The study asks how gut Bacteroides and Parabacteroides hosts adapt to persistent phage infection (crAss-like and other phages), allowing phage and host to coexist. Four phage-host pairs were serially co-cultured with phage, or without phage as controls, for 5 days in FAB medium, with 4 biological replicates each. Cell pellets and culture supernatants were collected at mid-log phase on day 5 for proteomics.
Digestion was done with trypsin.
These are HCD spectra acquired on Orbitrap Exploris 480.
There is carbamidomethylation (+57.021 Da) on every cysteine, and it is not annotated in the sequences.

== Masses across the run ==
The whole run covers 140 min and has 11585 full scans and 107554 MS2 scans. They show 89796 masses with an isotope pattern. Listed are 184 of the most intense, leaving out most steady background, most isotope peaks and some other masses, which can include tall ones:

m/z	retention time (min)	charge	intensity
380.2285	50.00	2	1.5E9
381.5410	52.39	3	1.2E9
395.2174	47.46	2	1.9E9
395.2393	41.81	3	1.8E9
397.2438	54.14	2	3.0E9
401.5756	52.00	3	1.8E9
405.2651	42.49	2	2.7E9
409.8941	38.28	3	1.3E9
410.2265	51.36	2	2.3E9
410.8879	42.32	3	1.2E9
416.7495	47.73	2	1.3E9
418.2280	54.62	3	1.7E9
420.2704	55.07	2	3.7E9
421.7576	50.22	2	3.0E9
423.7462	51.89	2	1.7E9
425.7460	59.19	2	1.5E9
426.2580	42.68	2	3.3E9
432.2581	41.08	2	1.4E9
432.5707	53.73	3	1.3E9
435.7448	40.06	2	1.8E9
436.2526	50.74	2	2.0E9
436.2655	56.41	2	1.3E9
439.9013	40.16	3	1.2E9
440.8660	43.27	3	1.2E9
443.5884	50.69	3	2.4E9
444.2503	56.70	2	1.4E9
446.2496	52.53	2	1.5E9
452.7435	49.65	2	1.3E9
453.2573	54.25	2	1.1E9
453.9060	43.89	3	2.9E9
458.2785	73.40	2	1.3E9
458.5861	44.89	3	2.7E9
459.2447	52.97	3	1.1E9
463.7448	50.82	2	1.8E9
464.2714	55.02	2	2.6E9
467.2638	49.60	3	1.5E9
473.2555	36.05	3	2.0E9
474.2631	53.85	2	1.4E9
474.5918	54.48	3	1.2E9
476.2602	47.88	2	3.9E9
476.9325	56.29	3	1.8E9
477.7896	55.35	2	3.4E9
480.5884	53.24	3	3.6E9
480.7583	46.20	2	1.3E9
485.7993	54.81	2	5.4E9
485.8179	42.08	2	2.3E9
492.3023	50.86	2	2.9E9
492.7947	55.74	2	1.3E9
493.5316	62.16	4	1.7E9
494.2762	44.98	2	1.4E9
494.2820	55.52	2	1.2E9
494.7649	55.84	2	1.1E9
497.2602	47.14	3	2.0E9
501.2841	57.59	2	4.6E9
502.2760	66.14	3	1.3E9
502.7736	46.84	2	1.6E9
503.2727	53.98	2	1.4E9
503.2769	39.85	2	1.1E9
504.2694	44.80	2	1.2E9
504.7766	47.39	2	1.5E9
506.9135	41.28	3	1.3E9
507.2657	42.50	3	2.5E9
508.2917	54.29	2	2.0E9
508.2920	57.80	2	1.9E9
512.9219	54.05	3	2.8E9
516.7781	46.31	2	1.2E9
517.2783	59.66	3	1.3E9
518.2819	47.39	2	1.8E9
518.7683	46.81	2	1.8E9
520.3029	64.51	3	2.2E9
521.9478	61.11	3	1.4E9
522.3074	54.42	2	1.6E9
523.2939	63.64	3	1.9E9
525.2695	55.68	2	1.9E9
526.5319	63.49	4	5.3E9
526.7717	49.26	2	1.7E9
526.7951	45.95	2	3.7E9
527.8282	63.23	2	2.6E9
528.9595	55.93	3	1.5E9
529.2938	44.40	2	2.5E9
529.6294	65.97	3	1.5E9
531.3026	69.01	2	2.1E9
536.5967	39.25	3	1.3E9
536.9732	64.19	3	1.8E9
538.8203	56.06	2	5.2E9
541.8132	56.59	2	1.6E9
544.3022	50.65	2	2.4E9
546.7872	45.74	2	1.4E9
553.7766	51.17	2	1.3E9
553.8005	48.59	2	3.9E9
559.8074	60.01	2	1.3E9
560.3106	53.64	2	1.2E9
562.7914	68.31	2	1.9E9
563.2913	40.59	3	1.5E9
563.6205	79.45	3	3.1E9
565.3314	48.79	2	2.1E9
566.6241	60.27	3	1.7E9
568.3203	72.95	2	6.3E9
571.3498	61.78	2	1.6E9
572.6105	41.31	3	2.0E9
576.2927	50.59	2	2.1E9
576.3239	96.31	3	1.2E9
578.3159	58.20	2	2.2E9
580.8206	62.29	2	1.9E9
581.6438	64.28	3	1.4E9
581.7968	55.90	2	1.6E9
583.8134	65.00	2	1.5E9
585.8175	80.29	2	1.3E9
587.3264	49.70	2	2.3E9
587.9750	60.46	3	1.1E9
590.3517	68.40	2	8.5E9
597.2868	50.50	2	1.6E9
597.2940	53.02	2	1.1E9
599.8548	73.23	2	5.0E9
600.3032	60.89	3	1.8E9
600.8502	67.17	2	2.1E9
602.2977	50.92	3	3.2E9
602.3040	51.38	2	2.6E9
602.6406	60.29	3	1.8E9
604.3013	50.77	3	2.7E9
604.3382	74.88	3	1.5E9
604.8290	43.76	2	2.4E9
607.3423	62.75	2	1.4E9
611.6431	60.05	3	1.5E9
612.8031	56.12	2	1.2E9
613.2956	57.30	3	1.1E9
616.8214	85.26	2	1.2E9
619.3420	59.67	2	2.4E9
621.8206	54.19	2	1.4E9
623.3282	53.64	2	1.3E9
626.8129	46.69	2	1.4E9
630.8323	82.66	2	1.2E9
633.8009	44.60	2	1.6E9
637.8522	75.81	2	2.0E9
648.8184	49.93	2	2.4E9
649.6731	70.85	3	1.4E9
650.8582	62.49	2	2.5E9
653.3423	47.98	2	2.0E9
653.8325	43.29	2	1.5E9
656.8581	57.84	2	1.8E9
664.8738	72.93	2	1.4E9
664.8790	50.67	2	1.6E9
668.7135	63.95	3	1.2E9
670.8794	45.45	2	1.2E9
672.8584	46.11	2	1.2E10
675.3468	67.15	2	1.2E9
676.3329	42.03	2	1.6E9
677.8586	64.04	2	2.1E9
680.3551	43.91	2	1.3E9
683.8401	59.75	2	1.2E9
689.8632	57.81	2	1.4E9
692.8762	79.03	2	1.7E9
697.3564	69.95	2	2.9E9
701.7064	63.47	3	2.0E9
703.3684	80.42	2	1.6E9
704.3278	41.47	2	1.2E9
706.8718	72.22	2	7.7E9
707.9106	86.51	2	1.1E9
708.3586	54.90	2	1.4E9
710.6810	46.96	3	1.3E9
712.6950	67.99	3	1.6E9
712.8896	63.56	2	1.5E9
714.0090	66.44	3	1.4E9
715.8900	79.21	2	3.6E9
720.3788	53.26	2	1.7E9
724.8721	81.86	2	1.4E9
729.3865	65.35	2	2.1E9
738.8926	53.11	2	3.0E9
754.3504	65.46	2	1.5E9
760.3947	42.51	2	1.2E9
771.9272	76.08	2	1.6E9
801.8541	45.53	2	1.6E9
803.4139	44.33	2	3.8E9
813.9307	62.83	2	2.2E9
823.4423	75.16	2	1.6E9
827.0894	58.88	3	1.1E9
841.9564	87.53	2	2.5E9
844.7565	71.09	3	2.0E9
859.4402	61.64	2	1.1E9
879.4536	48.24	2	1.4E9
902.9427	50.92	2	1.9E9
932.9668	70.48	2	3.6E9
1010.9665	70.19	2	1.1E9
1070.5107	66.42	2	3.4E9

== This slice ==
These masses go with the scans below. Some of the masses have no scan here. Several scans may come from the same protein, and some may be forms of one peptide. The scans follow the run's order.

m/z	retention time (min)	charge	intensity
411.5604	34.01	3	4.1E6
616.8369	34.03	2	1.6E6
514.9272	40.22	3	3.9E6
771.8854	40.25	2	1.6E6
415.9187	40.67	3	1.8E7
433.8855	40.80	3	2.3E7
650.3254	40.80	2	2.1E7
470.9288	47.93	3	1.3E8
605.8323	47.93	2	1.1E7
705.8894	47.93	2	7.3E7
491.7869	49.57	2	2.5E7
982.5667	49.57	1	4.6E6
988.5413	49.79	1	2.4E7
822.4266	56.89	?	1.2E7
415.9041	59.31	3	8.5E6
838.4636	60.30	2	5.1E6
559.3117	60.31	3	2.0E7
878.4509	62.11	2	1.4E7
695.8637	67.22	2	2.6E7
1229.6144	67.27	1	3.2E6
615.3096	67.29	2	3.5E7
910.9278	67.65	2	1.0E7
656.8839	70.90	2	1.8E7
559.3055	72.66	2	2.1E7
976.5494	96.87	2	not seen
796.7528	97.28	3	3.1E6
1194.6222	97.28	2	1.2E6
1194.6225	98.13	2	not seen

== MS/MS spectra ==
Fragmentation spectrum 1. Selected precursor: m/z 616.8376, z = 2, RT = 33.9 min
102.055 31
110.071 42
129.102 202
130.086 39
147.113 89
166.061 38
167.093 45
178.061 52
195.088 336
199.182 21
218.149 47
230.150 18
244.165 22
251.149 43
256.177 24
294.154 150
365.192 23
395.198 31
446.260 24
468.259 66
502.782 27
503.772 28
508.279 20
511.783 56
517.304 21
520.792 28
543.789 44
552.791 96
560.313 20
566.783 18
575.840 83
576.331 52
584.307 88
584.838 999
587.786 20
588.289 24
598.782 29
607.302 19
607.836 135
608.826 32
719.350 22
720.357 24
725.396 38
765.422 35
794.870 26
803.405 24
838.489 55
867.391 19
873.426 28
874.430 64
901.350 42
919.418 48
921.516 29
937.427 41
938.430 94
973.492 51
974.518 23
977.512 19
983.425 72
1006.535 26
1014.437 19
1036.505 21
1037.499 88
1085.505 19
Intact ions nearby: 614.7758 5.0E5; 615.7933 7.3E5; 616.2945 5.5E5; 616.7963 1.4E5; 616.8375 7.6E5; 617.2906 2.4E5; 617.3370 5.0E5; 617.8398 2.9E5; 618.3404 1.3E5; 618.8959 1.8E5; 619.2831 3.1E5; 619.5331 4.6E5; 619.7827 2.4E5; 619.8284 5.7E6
Assignments:
147.113 → y1
294.154 → y2
395.198 → y3
508.279 → y4
765.422 → y6
977.512 → y8
256.177 → b2
468.259 → b4
725.396 → b6
838.489 → b7
543.789 → b9++
129.102 → y1-H2O
130.086 → y1-NH3
230.150 → y2-CH4SO
921.516 → b8-H2O
584.838 → parent-CH4SO++
607.836 → parent-H2O++
102.055 → imm. E
Possible peptides:
  RVPDKELTM(ox)K (firm, 99%)
Likely also present: GHVAM(ox)SDGEIAK (2+, m/z 615.79): b2 195.088, y2 218.149, b4 365.192, y5 517.304, y9 937.427, y10 1036.505

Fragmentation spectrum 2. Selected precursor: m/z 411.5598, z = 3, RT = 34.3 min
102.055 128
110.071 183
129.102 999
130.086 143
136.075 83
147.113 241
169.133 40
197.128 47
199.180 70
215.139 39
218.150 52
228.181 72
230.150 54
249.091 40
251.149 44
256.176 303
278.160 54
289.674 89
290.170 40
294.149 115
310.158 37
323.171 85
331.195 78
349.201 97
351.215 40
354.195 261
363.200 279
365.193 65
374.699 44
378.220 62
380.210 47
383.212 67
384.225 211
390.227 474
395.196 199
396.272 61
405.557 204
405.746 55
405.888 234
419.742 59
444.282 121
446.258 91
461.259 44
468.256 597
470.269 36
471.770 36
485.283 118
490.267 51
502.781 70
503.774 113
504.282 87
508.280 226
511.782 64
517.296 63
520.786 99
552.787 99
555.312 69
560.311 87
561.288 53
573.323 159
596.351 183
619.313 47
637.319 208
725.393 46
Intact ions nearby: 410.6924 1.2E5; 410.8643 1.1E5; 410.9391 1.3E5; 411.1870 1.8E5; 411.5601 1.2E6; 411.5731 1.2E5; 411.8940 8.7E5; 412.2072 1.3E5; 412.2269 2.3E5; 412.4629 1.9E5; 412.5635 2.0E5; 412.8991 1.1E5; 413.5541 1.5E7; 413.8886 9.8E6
The same neutral mass as scan 1, at another charge and at about the same time. Recurring here: that scan's b2, b4, b6, y1, y2, y3 and y4.
Assignments:
147.113 → y1
294.149 → y2
395.196 → y3
508.280 → y4
637.319 → y5
383.212 → y6++
256.176 → b2
468.256 → b4
596.351 → b5
725.393 → b6
363.200 → b6++
419.742 → b7++
470.269 → b8++
129.102 → y1-H2O
130.086 → y1-NH3
230.150 → y2-CH4SO
331.195 → y3-CH4SO
444.282 → y4-CH4SO
490.267 → y4-H2O
573.323 → y5-CH4SO
619.313 → y5-H2O
310.158 → y5-H2O++
351.215 → y6-CH4SO++
374.699 → y6-NH3++
289.674 → b5-H2O++
354.195 → b6-H2O++
461.259 → b8-H2O++
228.181 → a2
390.227 → parent-CH4SO+++
405.557 → parent-H2O+++
405.888 → parent-NH3+++
169.133 → int. VP-CO
197.128 → int. VP
215.139 → int. LT
249.091 → int. TM(ox)
102.055 → imm. E
Possible peptides:
  RVPDKELTM(ox)K (firm, 99%)

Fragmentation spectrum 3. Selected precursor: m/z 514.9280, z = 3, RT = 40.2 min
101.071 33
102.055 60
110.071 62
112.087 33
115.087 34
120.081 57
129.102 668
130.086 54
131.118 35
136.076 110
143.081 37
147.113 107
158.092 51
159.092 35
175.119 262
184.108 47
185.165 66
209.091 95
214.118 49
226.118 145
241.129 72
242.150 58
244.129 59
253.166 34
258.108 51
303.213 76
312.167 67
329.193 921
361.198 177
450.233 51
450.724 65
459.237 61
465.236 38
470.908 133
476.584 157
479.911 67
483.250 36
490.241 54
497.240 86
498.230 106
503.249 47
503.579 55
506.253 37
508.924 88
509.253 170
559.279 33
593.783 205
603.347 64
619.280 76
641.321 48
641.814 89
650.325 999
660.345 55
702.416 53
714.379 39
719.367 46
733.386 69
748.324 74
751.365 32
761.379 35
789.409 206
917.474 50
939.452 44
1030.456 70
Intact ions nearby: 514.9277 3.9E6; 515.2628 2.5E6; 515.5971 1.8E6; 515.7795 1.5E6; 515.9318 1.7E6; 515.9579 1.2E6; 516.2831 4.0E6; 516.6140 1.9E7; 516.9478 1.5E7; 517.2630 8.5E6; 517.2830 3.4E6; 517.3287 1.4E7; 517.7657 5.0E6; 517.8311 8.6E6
Assignments:
175.119 → y1
361.198 → y2
490.241 → y3
619.280 → y4
748.324 → y5
1030.456 → y8
593.783 → y9++
650.325 → y10++
714.379 → y11++
476.584 → y11+++
244.129 → b2
158.092 → y1-NH3
641.321 → y10-H2O++
641.814 → y10-NH3++
226.118 → b2-H2O
508.924 → parent-H2O+++
509.253 → parent-NH3+++
101.071 → imm. Q
102.055 → imm. E
112.087 → imm. R-NH3
159.092 → imm. W
Possible peptides:
  DKLRPGQEEEWR (firm, 99%)

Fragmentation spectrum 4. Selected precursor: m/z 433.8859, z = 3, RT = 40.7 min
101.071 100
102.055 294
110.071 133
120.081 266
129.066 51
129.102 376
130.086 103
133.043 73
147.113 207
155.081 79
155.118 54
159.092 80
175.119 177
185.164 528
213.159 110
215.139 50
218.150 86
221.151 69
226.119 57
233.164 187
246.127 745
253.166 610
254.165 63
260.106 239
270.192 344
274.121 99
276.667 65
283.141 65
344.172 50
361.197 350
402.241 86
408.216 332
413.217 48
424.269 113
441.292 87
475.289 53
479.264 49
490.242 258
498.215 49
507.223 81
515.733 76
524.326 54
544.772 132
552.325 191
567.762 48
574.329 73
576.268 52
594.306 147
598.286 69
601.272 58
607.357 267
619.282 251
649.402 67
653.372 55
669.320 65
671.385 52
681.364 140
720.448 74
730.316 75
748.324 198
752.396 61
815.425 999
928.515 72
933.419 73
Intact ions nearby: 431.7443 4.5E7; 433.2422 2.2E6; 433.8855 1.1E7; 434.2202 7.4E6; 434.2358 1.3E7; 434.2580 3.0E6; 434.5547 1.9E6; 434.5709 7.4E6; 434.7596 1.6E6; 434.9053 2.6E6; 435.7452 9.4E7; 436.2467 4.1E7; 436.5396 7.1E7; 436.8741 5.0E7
Against scan 3, the neutral mass is about 243.13 Da lighter. The peaks in common include scan 3's y1, y2, y3, y4 and y5.
Assignments:
175.119 → y1
361.197 → y2
490.242 → y3
619.282 → y4
748.324 → y5
933.419 → y7
515.733 → y8++
270.192 → b2
424.269 → b4
552.325 → b5
276.667 → b5++
681.364 → b6
344.172 → y2-NH3
601.272 → y4-H2O
730.316 → y5-H2O
507.223 → y8-NH3++
253.166 → b2-NH3
524.326 → a5
653.372 → a6
283.141 → int. PGQ
101.071 → imm. Q
102.055 → imm. E
159.092 → imm. W
Possible peptides:
  LRPGQEEEWR (firm, 99%)

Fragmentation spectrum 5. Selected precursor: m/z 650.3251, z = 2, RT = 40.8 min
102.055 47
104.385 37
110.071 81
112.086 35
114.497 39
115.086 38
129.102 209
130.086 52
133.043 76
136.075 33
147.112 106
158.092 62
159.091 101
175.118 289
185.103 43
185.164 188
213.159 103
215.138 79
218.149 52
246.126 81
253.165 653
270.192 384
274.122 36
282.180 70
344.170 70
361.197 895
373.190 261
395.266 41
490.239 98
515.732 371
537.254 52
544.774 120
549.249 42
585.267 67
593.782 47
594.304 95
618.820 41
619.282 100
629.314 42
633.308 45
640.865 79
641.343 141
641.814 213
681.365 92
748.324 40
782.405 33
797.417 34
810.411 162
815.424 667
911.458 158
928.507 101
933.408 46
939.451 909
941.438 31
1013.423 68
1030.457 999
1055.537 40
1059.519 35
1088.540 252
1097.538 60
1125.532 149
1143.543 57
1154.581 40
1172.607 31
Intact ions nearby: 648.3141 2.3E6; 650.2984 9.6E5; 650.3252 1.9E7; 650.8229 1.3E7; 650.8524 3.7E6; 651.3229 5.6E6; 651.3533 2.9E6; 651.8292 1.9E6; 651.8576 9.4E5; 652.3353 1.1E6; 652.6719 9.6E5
Same neutral mass as scan 4, at another charge and at about the same time. Recurring here: scan 4's b6, y1, y2, y3, y4, y5, y7 and y8++.
Assignments:
175.118 → y1
361.197 → y2
490.239 → y3
619.282 → y4
748.324 → y5
933.408 → y7
1030.457 → y8
515.732 → y8++
593.782 → y9++
270.192 → b2
681.365 → b6
810.411 → b7
939.451 → b8
1125.532 → b9
158.092 → y1-NH3
344.170 → y2-NH3
1013.423 → y8-NH3
585.267 → y9-NH3++
253.165 → b2-NH3
911.458 → a8
1097.538 → a9
641.814 → parent-NH3++
102.055 → imm. E
112.086 → imm. R-NH3
159.091 → imm. W
Possible peptides:
  LRPGQEEEWR (firm, 99%)
Likely also present: IVCIPQDKEAK (2+, m/z 650.85): y1 147.112, b2 213.159, y2 218.149, b3 373.190, y7 815.424, y8 928.507, y9 1088.540, b10 1154.581

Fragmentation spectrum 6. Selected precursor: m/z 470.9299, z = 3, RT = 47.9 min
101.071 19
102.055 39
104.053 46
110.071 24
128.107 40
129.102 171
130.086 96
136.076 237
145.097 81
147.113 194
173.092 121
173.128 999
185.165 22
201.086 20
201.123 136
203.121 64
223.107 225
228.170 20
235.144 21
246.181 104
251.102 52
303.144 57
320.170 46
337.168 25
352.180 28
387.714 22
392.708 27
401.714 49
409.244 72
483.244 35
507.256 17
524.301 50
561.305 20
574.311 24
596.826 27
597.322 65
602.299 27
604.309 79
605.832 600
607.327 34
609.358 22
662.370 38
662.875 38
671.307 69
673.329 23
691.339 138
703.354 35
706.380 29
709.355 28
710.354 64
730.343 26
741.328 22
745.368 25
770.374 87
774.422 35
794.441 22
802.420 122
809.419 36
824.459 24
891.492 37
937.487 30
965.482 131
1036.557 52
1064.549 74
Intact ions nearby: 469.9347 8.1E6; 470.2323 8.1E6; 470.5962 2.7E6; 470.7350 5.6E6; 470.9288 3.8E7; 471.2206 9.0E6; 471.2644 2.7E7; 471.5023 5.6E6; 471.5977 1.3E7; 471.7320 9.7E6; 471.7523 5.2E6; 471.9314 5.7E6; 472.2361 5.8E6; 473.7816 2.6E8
Assignments:
147.113 → y1
246.181 → y2
409.244 → y3
609.358 → y5
794.441 → y7
891.492 → y8
524.301 → y9++
605.832 → y10++
662.370 → y11++
201.123 → b2
802.420 → b7
401.714 → b7++
129.102 → y1-H2O
130.086 → y1-NH3
228.170 → y2-H2O
596.826 → y10-H2O++
597.322 → y10-NH3++
392.708 → b7-H2O++
173.128 → a2
774.422 → a7
320.170 → int. YR
101.071 → imm. Q
136.076 → imm. Y
662.875 → y11++ 13C
Possible peptides:
  SLYRPGQTVYVK (firm, 99%)

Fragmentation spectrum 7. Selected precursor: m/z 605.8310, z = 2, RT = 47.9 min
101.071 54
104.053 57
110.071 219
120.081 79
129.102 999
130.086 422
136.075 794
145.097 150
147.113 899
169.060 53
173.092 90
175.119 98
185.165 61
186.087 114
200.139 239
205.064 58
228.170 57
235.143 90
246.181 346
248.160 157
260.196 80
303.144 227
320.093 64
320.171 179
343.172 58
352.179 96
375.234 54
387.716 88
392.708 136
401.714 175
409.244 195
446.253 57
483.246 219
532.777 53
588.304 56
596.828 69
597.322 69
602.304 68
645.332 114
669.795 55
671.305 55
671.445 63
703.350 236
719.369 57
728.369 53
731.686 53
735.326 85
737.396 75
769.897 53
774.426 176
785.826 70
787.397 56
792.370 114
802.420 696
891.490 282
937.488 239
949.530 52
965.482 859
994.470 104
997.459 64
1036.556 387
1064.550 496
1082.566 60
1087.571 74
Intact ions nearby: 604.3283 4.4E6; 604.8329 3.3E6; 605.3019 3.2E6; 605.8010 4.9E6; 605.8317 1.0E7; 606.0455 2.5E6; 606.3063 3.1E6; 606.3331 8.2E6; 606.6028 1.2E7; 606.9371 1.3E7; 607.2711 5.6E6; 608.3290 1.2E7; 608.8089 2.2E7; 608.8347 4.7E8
Relative to scan 6, the neutral mass is about 200.12 Da lighter. The two peak together, so the shorter may have broken off the longer in the ion source. Recurring here: scan 6's y1, y2, y3 and y8. Shifted by that mass: that scan's b7 to 602.304 (b5 here).
Assignments:
147.113 → y1
246.181 → y2
409.244 → y3
891.490 → y8
446.253 → y8++
320.171 → b2
602.304 → b5
703.350 → b6
352.179 → b6++
802.420 → b7
401.714 → b7++
965.482 → b8
483.246 → b8++
1064.550 → b9
532.777 → b9++
129.102 → y1-H2O
130.086 → y1-NH3
228.170 → y2-H2O
303.144 → b2-NH3
343.172 → b6-H2O++
392.708 → b7-H2O++
774.426 → a7
937.488 → a8
1036.556 → a9
596.828 → parent-H2O++
597.322 → parent-NH3++
186.087 → int. GQ
101.071 → imm. Q
136.075 → imm. Y
Possible peptides:
  YRPGQTVYVK (firm, 99%)

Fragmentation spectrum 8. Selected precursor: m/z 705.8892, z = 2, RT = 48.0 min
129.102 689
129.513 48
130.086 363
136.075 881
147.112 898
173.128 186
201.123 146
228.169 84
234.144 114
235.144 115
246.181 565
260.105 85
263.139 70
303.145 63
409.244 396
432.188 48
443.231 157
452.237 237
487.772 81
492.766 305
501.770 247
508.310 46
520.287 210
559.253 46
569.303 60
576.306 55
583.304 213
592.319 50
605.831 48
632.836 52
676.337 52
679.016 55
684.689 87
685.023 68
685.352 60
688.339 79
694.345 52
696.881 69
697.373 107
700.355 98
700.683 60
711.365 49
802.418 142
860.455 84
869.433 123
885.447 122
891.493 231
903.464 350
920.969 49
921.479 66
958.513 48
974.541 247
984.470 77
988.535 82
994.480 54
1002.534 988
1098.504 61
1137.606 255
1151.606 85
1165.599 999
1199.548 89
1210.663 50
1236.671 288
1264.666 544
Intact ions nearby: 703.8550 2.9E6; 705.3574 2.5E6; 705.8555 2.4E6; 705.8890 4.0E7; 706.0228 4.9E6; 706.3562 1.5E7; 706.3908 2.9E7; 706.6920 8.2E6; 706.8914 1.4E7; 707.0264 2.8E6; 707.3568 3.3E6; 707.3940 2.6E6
Same neutral mass as scan 6, at another charge and at about the same time. Recurring here: that scan's b2, b7, y1, y2, y3, y8 and y10++.
Assignments:
147.112 → y1
246.181 → y2
409.244 → y3
508.310 → y4
891.493 → y8
1210.663 → y10
605.831 → y10++
201.123 → b2
520.287 → b4
802.418 → b7
903.464 → b8
452.237 → b8++
1002.534 → b9
501.770 → b9++
1165.599 → b10
583.304 → b10++
1264.666 → b11
632.836 → b11++
129.102 → y1-H2O
130.086 → y1-NH3
228.169 → y2-H2O
443.231 → b8-H2O++
492.766 → b9-H2O++
173.128 → a2
974.541 → a9
1137.606 → a10
1236.671 → a11
696.881 → parent-H2O++
697.373 → parent-NH3++
235.144 → int. VY-CO
263.139 → int. VY
136.075 → imm. Y
Possible peptides:
  SLYRPGQTVYVK (firm, 99%)
Likely also present: KM(ox)ATIDKLTNDGTYSNLSK (3+, m/z 706.02): y2 234.144, b6 676.337, y6 711.365, y8 869.433, y10 1098.504, y11 1199.548

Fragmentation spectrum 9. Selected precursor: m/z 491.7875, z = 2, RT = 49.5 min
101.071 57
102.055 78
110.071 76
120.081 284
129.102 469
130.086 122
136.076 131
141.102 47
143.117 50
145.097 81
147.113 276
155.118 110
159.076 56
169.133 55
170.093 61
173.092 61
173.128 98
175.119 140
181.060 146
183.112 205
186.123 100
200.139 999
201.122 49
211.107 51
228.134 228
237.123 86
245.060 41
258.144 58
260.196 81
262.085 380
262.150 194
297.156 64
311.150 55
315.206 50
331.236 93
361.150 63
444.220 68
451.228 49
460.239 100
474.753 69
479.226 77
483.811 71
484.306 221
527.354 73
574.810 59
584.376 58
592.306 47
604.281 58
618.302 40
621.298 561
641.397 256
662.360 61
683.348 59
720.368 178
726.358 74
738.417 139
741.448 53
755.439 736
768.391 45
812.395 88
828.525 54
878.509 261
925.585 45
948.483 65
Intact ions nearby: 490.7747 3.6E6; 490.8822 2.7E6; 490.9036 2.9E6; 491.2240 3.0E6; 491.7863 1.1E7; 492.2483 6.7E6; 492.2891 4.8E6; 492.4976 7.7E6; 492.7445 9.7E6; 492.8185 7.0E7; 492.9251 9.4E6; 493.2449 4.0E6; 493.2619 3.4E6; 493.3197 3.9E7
Assignments:
147.113 → y1
260.196 → y2
331.236 → y3
527.354 → y5
584.376 → y6
641.397 → y7
755.439 → y8
228.134 → b2
129.102 → y1-H2O
130.086 → y1-NH3
738.417 → y8-NH3
211.107 → b2-NH3
200.139 → a2
Possible peptides:
  NLNGGPVALK (firm, 99%)

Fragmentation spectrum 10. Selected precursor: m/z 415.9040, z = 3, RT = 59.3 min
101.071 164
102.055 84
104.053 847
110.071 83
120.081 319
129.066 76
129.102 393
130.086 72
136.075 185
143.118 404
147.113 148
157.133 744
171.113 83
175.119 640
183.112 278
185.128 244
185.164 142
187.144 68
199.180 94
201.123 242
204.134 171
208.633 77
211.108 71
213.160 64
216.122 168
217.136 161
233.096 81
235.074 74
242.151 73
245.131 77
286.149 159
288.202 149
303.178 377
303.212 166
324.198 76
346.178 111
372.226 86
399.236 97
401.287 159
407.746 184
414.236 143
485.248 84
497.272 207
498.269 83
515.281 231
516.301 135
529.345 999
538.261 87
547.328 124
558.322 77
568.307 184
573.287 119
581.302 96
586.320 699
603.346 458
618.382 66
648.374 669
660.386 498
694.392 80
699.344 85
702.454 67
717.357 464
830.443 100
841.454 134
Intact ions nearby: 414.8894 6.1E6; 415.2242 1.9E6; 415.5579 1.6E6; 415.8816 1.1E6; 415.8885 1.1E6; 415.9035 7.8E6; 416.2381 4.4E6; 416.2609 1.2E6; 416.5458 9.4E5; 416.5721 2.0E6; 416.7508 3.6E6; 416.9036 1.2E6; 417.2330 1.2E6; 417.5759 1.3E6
Assignments:
175.119 → y1
303.178 → y2
208.633 → y3++
529.345 → y4
660.386 → y5
414.236 → b4
515.281 → b5
586.320 → b6
717.357 → b7
830.443 → b8
286.149 → y2-NH3
399.236 → y3-NH3
497.272 → b5-H2O
568.307 → b6-H2O
699.344 → b7-H2O
558.322 → a6
143.118 → int. GL-CO
171.113 → int. GL
217.136 → int. ML-CO
242.151 → int. LQ
245.131 → int. ML
101.071 → imm. Q
104.053 → imm. M
Possible peptides:
  KGLDTAMLLQR (firm, 99%)

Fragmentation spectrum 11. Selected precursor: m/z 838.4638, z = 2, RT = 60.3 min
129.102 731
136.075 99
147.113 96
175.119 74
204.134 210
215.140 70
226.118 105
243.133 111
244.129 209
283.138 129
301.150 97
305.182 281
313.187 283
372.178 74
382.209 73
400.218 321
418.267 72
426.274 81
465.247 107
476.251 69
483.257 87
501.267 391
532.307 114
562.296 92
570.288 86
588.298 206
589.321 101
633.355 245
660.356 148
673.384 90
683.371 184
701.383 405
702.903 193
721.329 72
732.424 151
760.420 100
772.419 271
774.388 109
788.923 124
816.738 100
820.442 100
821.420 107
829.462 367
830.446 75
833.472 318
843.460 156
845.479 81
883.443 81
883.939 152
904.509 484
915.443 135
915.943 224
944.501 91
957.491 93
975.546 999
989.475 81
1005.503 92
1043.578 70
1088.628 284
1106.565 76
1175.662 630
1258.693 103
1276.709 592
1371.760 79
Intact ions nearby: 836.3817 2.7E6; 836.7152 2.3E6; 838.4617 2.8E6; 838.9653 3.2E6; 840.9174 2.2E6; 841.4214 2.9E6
Assignments:
147.113 → y1
204.134 → y2
305.182 → y3
418.267 → y4
532.307 → y5
633.355 → y6
732.424 → y7
833.472 → y8
904.509 → y9
975.546 → y10
1088.628 → y11
1175.662 → y12
1276.709 → y13
702.903 → y14++
760.420 → y15++
788.923 → y16++
400.218 → b4
501.267 → b5
588.298 → b6
701.383 → b7
772.419 → b8
843.460 → b9
944.501 → b10
1043.578 → b11
1258.693 → y13-H2O
382.209 → b4-H2O
483.257 → b5-H2O
570.288 → b6-H2O
683.371 → b7-H2O
129.102 → a2
244.129 → a3
673.384 → a7
829.462 → parent-H2O++
215.140 → int. LT
301.150 → int. GDK
Possible peptides:
  VGDKTSIAATVTNLTGK (firm, 99%)

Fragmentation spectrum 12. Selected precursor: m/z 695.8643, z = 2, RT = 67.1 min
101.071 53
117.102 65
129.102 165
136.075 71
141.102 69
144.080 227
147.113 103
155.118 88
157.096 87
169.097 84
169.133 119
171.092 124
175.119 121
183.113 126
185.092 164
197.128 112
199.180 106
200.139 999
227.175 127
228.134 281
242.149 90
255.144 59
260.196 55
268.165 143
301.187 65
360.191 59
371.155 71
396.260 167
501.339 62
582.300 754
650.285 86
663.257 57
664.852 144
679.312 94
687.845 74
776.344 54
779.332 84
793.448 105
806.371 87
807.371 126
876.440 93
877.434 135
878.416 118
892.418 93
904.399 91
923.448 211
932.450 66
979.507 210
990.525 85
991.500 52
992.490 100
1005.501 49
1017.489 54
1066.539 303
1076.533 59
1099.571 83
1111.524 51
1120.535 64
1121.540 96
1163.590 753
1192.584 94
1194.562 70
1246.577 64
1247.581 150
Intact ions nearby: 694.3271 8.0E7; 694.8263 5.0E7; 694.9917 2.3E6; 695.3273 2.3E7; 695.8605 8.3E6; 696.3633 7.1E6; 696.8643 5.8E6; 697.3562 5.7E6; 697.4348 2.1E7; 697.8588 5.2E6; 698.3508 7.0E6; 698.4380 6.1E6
Assignments:
147.113 → y1
260.196 → y2
501.339 → y4
793.448 → y6
979.507 → y8
1066.539 → y9
1163.590 → y10
582.300 → y10++
228.134 → b2
129.102 → y1-H2O
200.139 → a2
157.096 → int. PS-CO
185.092 → int. PS
242.149 → int. LQ
371.155 → int. PSGE
663.257 → int. PSGEYE
101.071 → imm. Q
136.075 → imm. Y
Possible peptides:
  NLPSGEYELQLK (firm, 99%)

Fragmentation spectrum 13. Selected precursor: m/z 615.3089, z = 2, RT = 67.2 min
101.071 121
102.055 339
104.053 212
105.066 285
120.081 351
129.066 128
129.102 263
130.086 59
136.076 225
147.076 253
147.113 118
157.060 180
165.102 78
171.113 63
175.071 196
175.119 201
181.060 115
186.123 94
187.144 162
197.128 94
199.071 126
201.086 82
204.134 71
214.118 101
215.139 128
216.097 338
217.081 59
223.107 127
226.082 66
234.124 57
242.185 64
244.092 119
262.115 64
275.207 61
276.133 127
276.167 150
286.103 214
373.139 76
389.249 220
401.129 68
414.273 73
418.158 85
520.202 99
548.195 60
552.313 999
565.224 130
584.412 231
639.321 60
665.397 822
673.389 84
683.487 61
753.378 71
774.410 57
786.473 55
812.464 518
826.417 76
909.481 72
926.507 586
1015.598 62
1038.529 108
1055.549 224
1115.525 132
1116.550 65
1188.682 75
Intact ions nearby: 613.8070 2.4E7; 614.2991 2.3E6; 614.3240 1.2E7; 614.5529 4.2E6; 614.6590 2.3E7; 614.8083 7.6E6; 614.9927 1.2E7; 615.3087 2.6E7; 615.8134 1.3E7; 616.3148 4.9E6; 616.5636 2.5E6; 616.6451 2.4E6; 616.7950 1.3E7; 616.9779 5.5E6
Assignments:
175.119 → y1
276.167 → y2
389.249 → y3
552.313 → y4
665.397 → y5
812.464 → y6
926.507 → y7
1055.549 → y8
175.071 → b2
418.158 → b4
565.224 → b5
909.481 → y7-NH3
1038.529 → y8-NH3
157.060 → b2-H2O
286.103 → b3-H2O
401.129 → b4-NH3
548.195 → b5-NH3
147.076 → a2
187.144 → int. LT-CO
197.128 → int. LT-H2O
199.071 → int. SE-H2O
215.139 → int. LT
216.097 → int. EN-CO
217.081 → int. SE
226.082 → int. EN-H2O
244.092 → int. EN
102.055 → imm. E
120.081 → imm. F
136.076 → imm. Y
Possible peptides:
  SSENFIYLTR (firm, 99%)

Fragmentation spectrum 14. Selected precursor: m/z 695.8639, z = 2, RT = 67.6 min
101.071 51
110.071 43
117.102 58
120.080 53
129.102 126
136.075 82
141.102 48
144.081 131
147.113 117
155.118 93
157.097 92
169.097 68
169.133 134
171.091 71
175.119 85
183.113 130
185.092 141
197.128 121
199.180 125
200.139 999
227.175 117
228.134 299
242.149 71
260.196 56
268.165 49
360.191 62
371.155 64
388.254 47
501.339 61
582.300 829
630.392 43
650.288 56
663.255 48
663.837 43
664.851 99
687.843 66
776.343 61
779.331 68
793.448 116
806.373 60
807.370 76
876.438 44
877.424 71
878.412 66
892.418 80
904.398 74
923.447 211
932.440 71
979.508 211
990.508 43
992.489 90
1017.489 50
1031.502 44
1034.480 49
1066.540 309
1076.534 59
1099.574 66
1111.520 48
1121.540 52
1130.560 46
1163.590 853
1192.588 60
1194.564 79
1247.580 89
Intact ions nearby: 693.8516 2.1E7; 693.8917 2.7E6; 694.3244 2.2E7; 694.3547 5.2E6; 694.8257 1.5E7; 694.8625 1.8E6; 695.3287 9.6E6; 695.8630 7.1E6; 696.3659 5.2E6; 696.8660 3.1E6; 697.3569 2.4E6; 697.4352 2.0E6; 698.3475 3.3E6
The same precursor as scan 12 and at about the same time. Shared peaks include that scan's y1, y2, y4, y6, y8, y9, y10 and y10++.
Assignments:
147.113 → y1
260.196 → y2
388.254 → y3
501.339 → y4
793.448 → y6
979.508 → y8
1066.540 → y9
1163.590 → y10
582.300 → y10++
228.134 → b2
129.102 → y1-H2O
200.139 → a2
157.097 → int. PS-CO
185.092 → int. PS
242.149 → int. LQ
371.155 → int. PSGE
101.071 → imm. Q
136.075 → imm. Y
Possible peptides:
  NLPSGEYELQLK (firm, 99%)

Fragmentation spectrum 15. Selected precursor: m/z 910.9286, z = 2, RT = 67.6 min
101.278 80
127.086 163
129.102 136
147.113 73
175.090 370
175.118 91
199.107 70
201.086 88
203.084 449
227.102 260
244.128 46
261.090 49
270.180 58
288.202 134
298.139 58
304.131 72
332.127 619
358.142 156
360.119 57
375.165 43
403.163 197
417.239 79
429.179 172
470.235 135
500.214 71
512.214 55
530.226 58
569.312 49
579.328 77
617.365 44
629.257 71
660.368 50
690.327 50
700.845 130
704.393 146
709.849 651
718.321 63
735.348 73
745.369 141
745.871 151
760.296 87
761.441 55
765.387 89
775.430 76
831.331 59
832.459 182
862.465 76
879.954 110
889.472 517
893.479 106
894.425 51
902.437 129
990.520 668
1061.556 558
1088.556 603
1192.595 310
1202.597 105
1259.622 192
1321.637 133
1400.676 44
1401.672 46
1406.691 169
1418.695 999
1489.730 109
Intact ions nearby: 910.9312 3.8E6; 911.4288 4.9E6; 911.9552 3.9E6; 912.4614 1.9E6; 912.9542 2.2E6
Assignments:
175.118 → y1
288.202 → y2
417.239 → y3
617.365 → y5
704.393 → y6
775.430 → y7
832.459 → y8
889.472 → y9
990.520 → y10
1061.556 → y11
1192.595 → y12
1321.637 → y13
1418.695 → y14
709.849 → y14++
1489.730 → y15
745.369 → y15++
203.084 → b2
332.127 → b3
403.163 → b4
500.214 → b5
629.257 → b6
760.296 → b7
831.331 → b8
1400.676 → y14-H2O
1401.672 → y14-NH3
700.845 → y14-H2O++
175.090 → a2
304.131 → a3
199.107 → int. PE-CO
201.086 → int. EA
227.102 → int. PE
261.090 → int. ME
298.139 → int. EAP
358.142 → int. PEM
429.179 → int. MEAP
530.226 → int. PEMAT
745.871 → y15++ 13C
Possible peptides:
  AMEAPEMATGGASTVELR (firm, 99%)

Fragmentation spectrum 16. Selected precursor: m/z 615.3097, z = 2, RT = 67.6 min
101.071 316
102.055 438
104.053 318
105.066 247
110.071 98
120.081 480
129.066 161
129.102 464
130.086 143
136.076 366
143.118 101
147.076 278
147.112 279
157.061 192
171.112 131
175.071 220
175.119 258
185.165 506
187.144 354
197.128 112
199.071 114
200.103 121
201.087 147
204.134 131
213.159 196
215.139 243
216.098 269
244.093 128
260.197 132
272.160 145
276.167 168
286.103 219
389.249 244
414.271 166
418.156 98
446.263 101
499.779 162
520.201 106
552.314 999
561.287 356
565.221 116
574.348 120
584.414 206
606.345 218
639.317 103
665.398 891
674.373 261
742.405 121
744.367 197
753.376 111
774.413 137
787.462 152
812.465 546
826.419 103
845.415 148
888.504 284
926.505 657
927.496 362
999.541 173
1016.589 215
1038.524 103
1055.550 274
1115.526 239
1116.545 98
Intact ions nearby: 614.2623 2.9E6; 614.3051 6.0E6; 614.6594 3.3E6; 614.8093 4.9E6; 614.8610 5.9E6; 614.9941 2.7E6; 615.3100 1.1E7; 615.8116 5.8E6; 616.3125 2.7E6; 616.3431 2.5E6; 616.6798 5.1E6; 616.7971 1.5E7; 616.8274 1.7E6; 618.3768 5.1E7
The same precursor as scan 13 and at about the same time. The peaks in common include scan 13's y1, y2, y3, y4, y5, y6, y7 and y8.
Assignments:
175.119 → y1
276.167 → y2
389.249 → y3
552.314 → y4
665.398 → y5
812.465 → y6
926.505 → y7
1055.550 → y8
175.071 → b2
418.156 → b4
565.221 → b5
1038.524 → y8-NH3
157.061 → b2-H2O
286.103 → b3-H2O
147.076 → a2
102.055 → imm. E
120.081 → imm. F
136.076 → imm. Y
Possible peptides:
  SSENFIYLTR (firm, 99%)

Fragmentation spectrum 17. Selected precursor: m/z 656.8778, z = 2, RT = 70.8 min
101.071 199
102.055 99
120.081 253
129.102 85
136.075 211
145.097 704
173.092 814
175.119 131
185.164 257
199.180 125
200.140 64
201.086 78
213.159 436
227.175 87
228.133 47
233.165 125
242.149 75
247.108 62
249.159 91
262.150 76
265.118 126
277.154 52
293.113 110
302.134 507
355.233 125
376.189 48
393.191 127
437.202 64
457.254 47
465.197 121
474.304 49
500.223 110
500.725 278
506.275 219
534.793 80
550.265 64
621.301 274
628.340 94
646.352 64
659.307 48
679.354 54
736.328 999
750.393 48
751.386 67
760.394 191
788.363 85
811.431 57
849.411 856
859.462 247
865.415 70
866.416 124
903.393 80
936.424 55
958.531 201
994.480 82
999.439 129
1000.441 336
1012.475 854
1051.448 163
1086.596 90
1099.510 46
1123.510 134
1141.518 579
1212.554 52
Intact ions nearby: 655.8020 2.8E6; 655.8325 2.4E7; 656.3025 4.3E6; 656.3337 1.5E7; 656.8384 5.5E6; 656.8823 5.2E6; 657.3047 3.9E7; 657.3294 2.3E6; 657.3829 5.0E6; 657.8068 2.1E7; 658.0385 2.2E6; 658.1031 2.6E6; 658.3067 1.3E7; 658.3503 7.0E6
Assignments:
175.119 → y1
474.304 → y4
646.352 → y6
760.394 → y7
859.462 → y8
958.531 → y9
1086.596 → y10
227.175 → b2
355.233 → b3
628.340 → y6-H2O
534.793 → y10-H2O++
199.180 → a2
101.071 → imm. Q
Possible peptides:
  LLQVVNGDSLVR (good, 90%)
Likely also present: TAEYIDDIMSR (2+, m/z 657.30): b2 173.092, y2 262.150, b3 302.134, y3 393.191, b4 465.197, y4 506.275, y5 621.301, y6 736.328, y7 849.411, y8 1012.475, y9 1141.518, y10 1212.554

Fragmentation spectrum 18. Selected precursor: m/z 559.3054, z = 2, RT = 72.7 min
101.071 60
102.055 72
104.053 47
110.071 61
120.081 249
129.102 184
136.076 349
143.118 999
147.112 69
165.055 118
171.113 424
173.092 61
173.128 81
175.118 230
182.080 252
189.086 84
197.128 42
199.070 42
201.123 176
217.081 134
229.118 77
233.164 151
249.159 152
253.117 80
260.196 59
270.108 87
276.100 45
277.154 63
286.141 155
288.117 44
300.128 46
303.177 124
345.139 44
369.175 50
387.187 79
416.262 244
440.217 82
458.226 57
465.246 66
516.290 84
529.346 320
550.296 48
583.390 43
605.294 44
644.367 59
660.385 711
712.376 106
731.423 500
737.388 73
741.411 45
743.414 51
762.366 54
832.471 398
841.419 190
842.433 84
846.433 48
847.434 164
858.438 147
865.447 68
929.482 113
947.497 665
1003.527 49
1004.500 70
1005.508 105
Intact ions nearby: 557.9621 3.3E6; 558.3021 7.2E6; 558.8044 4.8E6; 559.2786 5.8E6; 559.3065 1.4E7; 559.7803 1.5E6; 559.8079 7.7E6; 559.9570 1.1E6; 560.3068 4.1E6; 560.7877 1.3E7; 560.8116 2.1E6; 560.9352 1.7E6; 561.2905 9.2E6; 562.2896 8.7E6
Compared with scan 10, this peptide measures about 128.09 Da lighter. Recurring here: scan 10's y1, y2, y4 and y5. Moved by the same mass: that scan's b4 to 286.141 (b3 here), b5 to 387.187 (b4 here), b6 to 458.226 (b5 here).
Assignments:
175.118 → y1
303.177 → y2
416.262 → y3
529.346 → y4
660.385 → y5
731.423 → y6
832.471 → y7
947.497 → y8
171.113 → b2
286.141 → b3
387.187 → b4
458.226 → b5
929.482 → y8-H2O
465.246 → y8-H2O++
369.175 → b4-H2O
440.217 → b5-H2O
143.118 → a2
550.296 → parent-H2O++
173.092 → int. TA
189.086 → int. DT-CO
199.070 → int. DT-H2O
201.123 → int. LD-CO
217.081 → int. DT
229.118 → int. LD
270.108 → int. DTA-H2O
288.117 → int. DTA
101.071 → imm. Q
104.053 → imm. M
Possible peptides:
  GLDTAMLLQR (firm, 99%)
Likely also present: IFDNILNNR (2+, m/z 559.80): y4 516.290, y6 743.414, y7 858.438, y8 1005.508

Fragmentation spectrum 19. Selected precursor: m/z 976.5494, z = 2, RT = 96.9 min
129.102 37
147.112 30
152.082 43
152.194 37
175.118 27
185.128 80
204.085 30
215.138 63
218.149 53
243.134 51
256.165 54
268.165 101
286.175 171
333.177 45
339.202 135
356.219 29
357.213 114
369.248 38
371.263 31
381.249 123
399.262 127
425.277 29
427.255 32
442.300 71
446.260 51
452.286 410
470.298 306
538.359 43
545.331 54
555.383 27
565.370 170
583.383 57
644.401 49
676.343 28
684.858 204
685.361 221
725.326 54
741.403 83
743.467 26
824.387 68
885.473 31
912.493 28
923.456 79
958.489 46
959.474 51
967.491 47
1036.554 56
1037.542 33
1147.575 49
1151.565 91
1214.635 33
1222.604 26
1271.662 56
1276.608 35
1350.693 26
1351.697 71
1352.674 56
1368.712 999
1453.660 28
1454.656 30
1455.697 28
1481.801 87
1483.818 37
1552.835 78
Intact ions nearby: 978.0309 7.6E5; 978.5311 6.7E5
Assignments:
147.112 → y1
218.149 → y2
333.177 → y3
446.260 → y4
545.331 → y5
644.401 → y6
743.467 → y7
1214.635 → y11
1271.662 → y12
1368.712 → y13
684.858 → y13++
1481.801 → y14
741.403 → y14++
1552.835 → y15
185.128 → b2
286.175 → b3
399.262 → b4
470.298 → b5
583.383 → b6
129.102 → y1-H2O
1350.693 → y13-H2O
1351.697 → y13-NH3
676.343 → y13-NH3++
268.165 → b3-H2O
381.249 → b4-H2O
452.286 → b5-H2O
565.370 → b6-H2O
371.263 → a4
442.300 → a5
555.383 → a6
215.138 → int. LT
339.202 → int. ALPG
427.255 → int. EVVV
685.361 → y13++ 13C
Possible peptides:
  ALTIALPGNNNEVVVLDAK selected as M+1 (firm, 99%)

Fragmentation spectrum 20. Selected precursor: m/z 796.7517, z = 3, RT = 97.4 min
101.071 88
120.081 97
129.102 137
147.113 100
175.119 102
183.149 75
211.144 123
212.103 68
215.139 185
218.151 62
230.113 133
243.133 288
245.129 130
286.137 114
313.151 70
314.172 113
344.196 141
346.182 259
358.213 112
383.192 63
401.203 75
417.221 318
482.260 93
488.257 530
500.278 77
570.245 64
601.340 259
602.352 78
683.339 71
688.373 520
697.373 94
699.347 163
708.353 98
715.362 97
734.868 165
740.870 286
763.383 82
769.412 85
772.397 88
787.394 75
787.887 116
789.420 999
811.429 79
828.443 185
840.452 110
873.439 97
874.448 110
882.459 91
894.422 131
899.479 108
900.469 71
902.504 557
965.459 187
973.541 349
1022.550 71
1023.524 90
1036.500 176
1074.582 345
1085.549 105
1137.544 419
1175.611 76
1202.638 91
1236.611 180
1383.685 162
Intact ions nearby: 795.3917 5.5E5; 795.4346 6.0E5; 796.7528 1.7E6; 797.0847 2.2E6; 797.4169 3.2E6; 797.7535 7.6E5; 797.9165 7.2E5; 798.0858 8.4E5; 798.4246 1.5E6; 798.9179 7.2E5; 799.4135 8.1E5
Assignments:
175.119 → y1
346.182 → y3
417.221 → y4
488.257 → y5
601.340 → y6
688.373 → y7
789.420 → y8
902.504 → y9
973.541 → y10
1074.582 → y11
1202.638 → y12
243.133 → b2
314.172 → b3
401.203 → b4
715.362 → b7
828.443 → b8
899.479 → b9
1085.549 → b11
772.397 → y8-NH3
708.353 → y14-NH3++
383.192 → b4-H2O
482.260 → b5-H2O
882.459 → b9-NH3
215.139 → a2
212.103 → int. TQ-H2O
230.113 → int. TQ
101.071 → imm. Q
Possible peptides:
  IEASVTNLAGETQTAITSLAAGNR (firm, 99%)
Likely also present: IPFVTAAMDTVTEAK (2+, m/z 797.41): y1 147.113, b2 211.144, y2 218.151, b3 358.213, y7 763.383, y8 894.422, y9 965.459, y10 1036.500, y11 1137.544, y12 1236.611, y13 1383.685

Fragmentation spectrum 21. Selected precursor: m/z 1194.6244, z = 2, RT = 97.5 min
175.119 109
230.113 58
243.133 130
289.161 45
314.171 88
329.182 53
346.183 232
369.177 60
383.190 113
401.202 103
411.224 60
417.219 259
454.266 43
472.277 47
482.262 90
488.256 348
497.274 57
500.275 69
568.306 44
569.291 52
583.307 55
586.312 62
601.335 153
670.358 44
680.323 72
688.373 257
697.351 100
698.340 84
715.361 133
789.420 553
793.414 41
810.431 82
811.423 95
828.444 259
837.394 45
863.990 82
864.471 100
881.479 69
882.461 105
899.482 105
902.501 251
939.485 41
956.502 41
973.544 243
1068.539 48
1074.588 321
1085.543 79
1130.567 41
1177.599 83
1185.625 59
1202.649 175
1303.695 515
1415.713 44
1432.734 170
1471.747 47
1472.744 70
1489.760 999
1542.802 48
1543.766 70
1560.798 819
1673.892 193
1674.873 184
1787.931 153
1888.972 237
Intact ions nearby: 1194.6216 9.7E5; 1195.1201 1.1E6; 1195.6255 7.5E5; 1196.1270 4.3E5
The same neutral mass as scan 20, at another charge and at about the same time. Recurring here: that scan's y5, y6, y7, y8, y9, y10, y11 and y12.
Assignments:
175.119 → y1
289.161 → y2
346.183 → y3
417.219 → y4
488.256 → y5
601.335 → y6
688.373 → y7
789.420 → y8
902.501 → y9
973.544 → y10
1074.588 → y11
1202.649 → y12
1303.695 → y13
1432.734 → y14
1489.760 → y15
1560.798 → y16
1673.892 → y17
1888.972 → y19
243.133 → b2
314.171 → b3
401.202 → b4
500.275 → b5
715.361 → b7
828.444 → b8
899.482 → b9
956.502 → b10
1085.543 → b11
670.358 → y7-H2O
1471.747 → y15-H2O
1472.744 → y15-NH3
1543.766 → y16-NH3
383.190 → b4-H2O
482.262 → b5-H2O
583.307 → b6-H2O
697.351 → b7-H2O
698.340 → b7-NH3
810.431 → b8-H2O
811.423 → b8-NH3
881.479 → b9-H2O
882.461 → b9-NH3
939.485 → b10-NH3
472.277 → a5
1185.625 → parent-H2O++
230.113 → int. TQ
329.182 → int. TNL
Possible peptides:
  IEASVTNLAGETQTAITSLAAGNR (firm, 99%)

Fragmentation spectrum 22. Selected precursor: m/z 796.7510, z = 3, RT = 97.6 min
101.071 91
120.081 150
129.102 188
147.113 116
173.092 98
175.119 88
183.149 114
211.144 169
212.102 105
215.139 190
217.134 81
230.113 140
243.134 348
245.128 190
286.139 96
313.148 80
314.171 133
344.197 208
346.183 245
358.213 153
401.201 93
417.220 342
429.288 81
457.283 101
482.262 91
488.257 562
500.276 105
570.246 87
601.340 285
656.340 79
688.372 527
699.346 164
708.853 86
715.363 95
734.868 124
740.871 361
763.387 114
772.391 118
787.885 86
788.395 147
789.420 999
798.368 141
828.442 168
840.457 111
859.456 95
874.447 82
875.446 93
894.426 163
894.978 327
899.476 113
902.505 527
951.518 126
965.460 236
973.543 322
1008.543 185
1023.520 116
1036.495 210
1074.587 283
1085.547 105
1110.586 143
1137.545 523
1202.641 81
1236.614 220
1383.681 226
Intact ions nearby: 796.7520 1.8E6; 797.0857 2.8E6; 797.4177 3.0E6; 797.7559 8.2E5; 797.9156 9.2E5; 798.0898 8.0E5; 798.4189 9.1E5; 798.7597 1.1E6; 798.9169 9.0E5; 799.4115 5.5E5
The same precursor as scan 20 and at about the same time. Recurring here: that scan's y5, y6, y7, y8, y9, y10, y11 and y12.
Assignments:
175.119 → y1
346.183 → y3
417.220 → y4
488.257 → y5
601.340 → y6
688.372 → y7
789.420 → y8
902.505 → y9
973.543 → y10
1074.587 → y11
1202.641 → y12
243.134 → b2
314.171 → b3
401.201 → b4
500.276 → b5
715.363 → b7
828.442 → b8
899.476 → b9
1085.547 → b11
772.391 → y8-NH3
482.262 → b5-H2O
215.139 → a2
173.092 → int. TA
212.102 → int. TQ-H2O
230.113 → int. TQ
101.071 → imm. Q
Possible peptides:
  IEASVTNLAGETQTAITSLAAGNR (firm, 99%)
Likely also present: IPFVTAAMDTVTEAK (2+, m/z 797.41): y1 147.113, b2 211.144, b3 358.213, b4 457.283, y7 763.387, y8 894.426, y9 965.460, y10 1036.495, y11 1137.545, y12 1236.614, y13 1383.681

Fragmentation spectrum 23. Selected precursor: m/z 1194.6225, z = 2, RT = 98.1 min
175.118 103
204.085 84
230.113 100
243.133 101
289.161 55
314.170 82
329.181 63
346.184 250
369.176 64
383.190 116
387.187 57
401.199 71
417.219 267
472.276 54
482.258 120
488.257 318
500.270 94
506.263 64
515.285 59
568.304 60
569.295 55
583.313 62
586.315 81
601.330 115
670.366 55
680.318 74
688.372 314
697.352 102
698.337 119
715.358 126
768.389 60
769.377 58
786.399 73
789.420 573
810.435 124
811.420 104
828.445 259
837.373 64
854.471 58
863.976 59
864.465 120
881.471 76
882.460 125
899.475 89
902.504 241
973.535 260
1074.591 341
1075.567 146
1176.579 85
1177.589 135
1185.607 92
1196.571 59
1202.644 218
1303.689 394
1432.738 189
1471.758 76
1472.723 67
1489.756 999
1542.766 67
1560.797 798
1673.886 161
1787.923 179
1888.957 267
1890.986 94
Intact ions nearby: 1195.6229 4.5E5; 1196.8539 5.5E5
The same neutral mass as scan 22, in a different charge state. Shared peaks include scan 22's y4, y5, y7, y8, y9, y10, y11 and y12.
Assignments:
175.118 → y1
289.161 → y2
346.184 → y3
417.219 → y4
488.257 → y5
688.372 → y7
789.420 → y8
902.504 → y9
973.535 → y10
1074.591 → y11
1202.644 → y12
1303.689 → y13
1432.738 → y14
1489.756 → y15
1560.797 → y16
1673.886 → y17
1888.957 → y19
243.133 → b2
314.170 → b3
401.199 → b4
500.270 → b5
715.358 → b7
828.445 → b8
899.475 → b9
670.366 → y7-H2O
1471.758 → y15-H2O
1472.723 → y15-NH3
383.190 → b4-H2O
482.258 → b5-H2O
583.313 → b6-H2O
697.352 → b7-H2O
698.337 → b7-NH3
810.435 → b8-H2O
811.420 → b8-NH3
881.471 → b9-H2O
882.460 → b9-NH3
472.276 → a5
1185.607 → parent-H2O++
230.113 → int. TQ
329.181 → int. TNL
387.187 → int. EASV
Possible peptides:
  IEASVTNLAGETQTAITSLAAGNR (firm, 99%)

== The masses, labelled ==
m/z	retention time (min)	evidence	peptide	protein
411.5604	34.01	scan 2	RVPDKELTM(ox)K	Alpha-2-macroglobulin (A0AAQ0LQL7)
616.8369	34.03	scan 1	RVPDKELTM(ox)K	Alpha-2-macroglobulin (A0AAQ0LQL7)
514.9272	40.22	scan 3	DKLRPGQEEEWR	Alpha-2-macroglobulin (A0AAQ0LQL7)
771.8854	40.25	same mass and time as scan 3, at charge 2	DKLRPGQEEEWR	Alpha-2-macroglobulin (A0AAQ0LQL7)
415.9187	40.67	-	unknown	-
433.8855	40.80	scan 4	LRPGQEEEWR	Alpha-2-macroglobulin (A0AAQ0LQL7)
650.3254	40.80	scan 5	LRPGQEEEWR	Alpha-2-macroglobulin (A0AAQ0LQL7)
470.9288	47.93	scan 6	SLYRPGQTVYVK	Alpha-2-macroglobulin (A0AAQ0LQL7)
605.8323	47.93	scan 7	YRPGQTVYVK	Alpha-2-macroglobulin (A0AAQ0LQL7)
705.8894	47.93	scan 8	SLYRPGQTVYVK	Alpha-2-macroglobulin (A0AAQ0LQL7)
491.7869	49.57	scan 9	NLNGGPVALK	Alpha-2-macroglobulin (A0AAQ0LQL7)
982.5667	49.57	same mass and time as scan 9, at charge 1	NLNGGPVALK	Alpha-2-macroglobulin (A0AAQ0LQL7)
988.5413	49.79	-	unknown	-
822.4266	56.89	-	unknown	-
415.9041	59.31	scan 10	KGLDTAMLLQR	Alpha-2-macroglobulin (A0AAQ0LQL7)
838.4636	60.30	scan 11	VGDKTSIAATVTNLTGK	Alpha-2-macroglobulin (A0AAQ0LQL7)
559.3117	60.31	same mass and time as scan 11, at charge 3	VGDKTSIAATVTNLTGK	Alpha-2-macroglobulin (A0AAQ0LQL7)
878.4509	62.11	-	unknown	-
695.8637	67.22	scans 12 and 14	NLPSGEYELQLK	Alpha-2-macroglobulin (A0AAQ0LQL7)
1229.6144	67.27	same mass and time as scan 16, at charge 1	SSENFIYLTR	Alpha-2-macroglobulin (A0AAQ0LQL7)
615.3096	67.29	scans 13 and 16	SSENFIYLTR	Alpha-2-macroglobulin (A0AAQ0LQL7)
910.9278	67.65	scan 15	AMEAPEMATGGASTVELR	Alpha-2-macroglobulin (A0AAQ0LQL7)
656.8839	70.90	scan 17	LLQVVNGDSLVR	Alpha-2-macroglobulin (A0AAQ0LQL7)
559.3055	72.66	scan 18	GLDTAMLLQR	Alpha-2-macroglobulin (A0AAQ0LQL7)
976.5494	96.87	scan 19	ALTIALPGNNNEVVVLDAK selected as M+1	Alpha-2-macroglobulin (A0AAQ0LQL7)
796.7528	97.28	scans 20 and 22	IEASVTNLAGETQTAITSLAAGNR	Alpha-2-macroglobulin (A0AAQ0LQL7)
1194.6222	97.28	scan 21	IEASVTNLAGETQTAITSLAAGNR	Alpha-2-macroglobulin (A0AAQ0LQL7)
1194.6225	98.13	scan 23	IEASVTNLAGETQTAITSLAAGNR	Alpha-2-macroglobulin (A0AAQ0LQL7)

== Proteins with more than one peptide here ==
- Scans 1, 2, 3, 4, 5, 6, 7, 8, 9, 10, 11, 12, 13, 14, 15, 16, 17, 18, 19, 20, 21, 22 and 23: 15 peptides of Alpha-2-macroglobulin (DWX27_08205, A0AAQ0LQL7, Bacteroides intestinalis). These scans cover residues 450-459, 462-480, 531-541, 568-579, 754-777, 803-812, 817-828, 846-857, 975-984, 990-1001, 1139-1156 and 1228-1244 of its 1926 residues.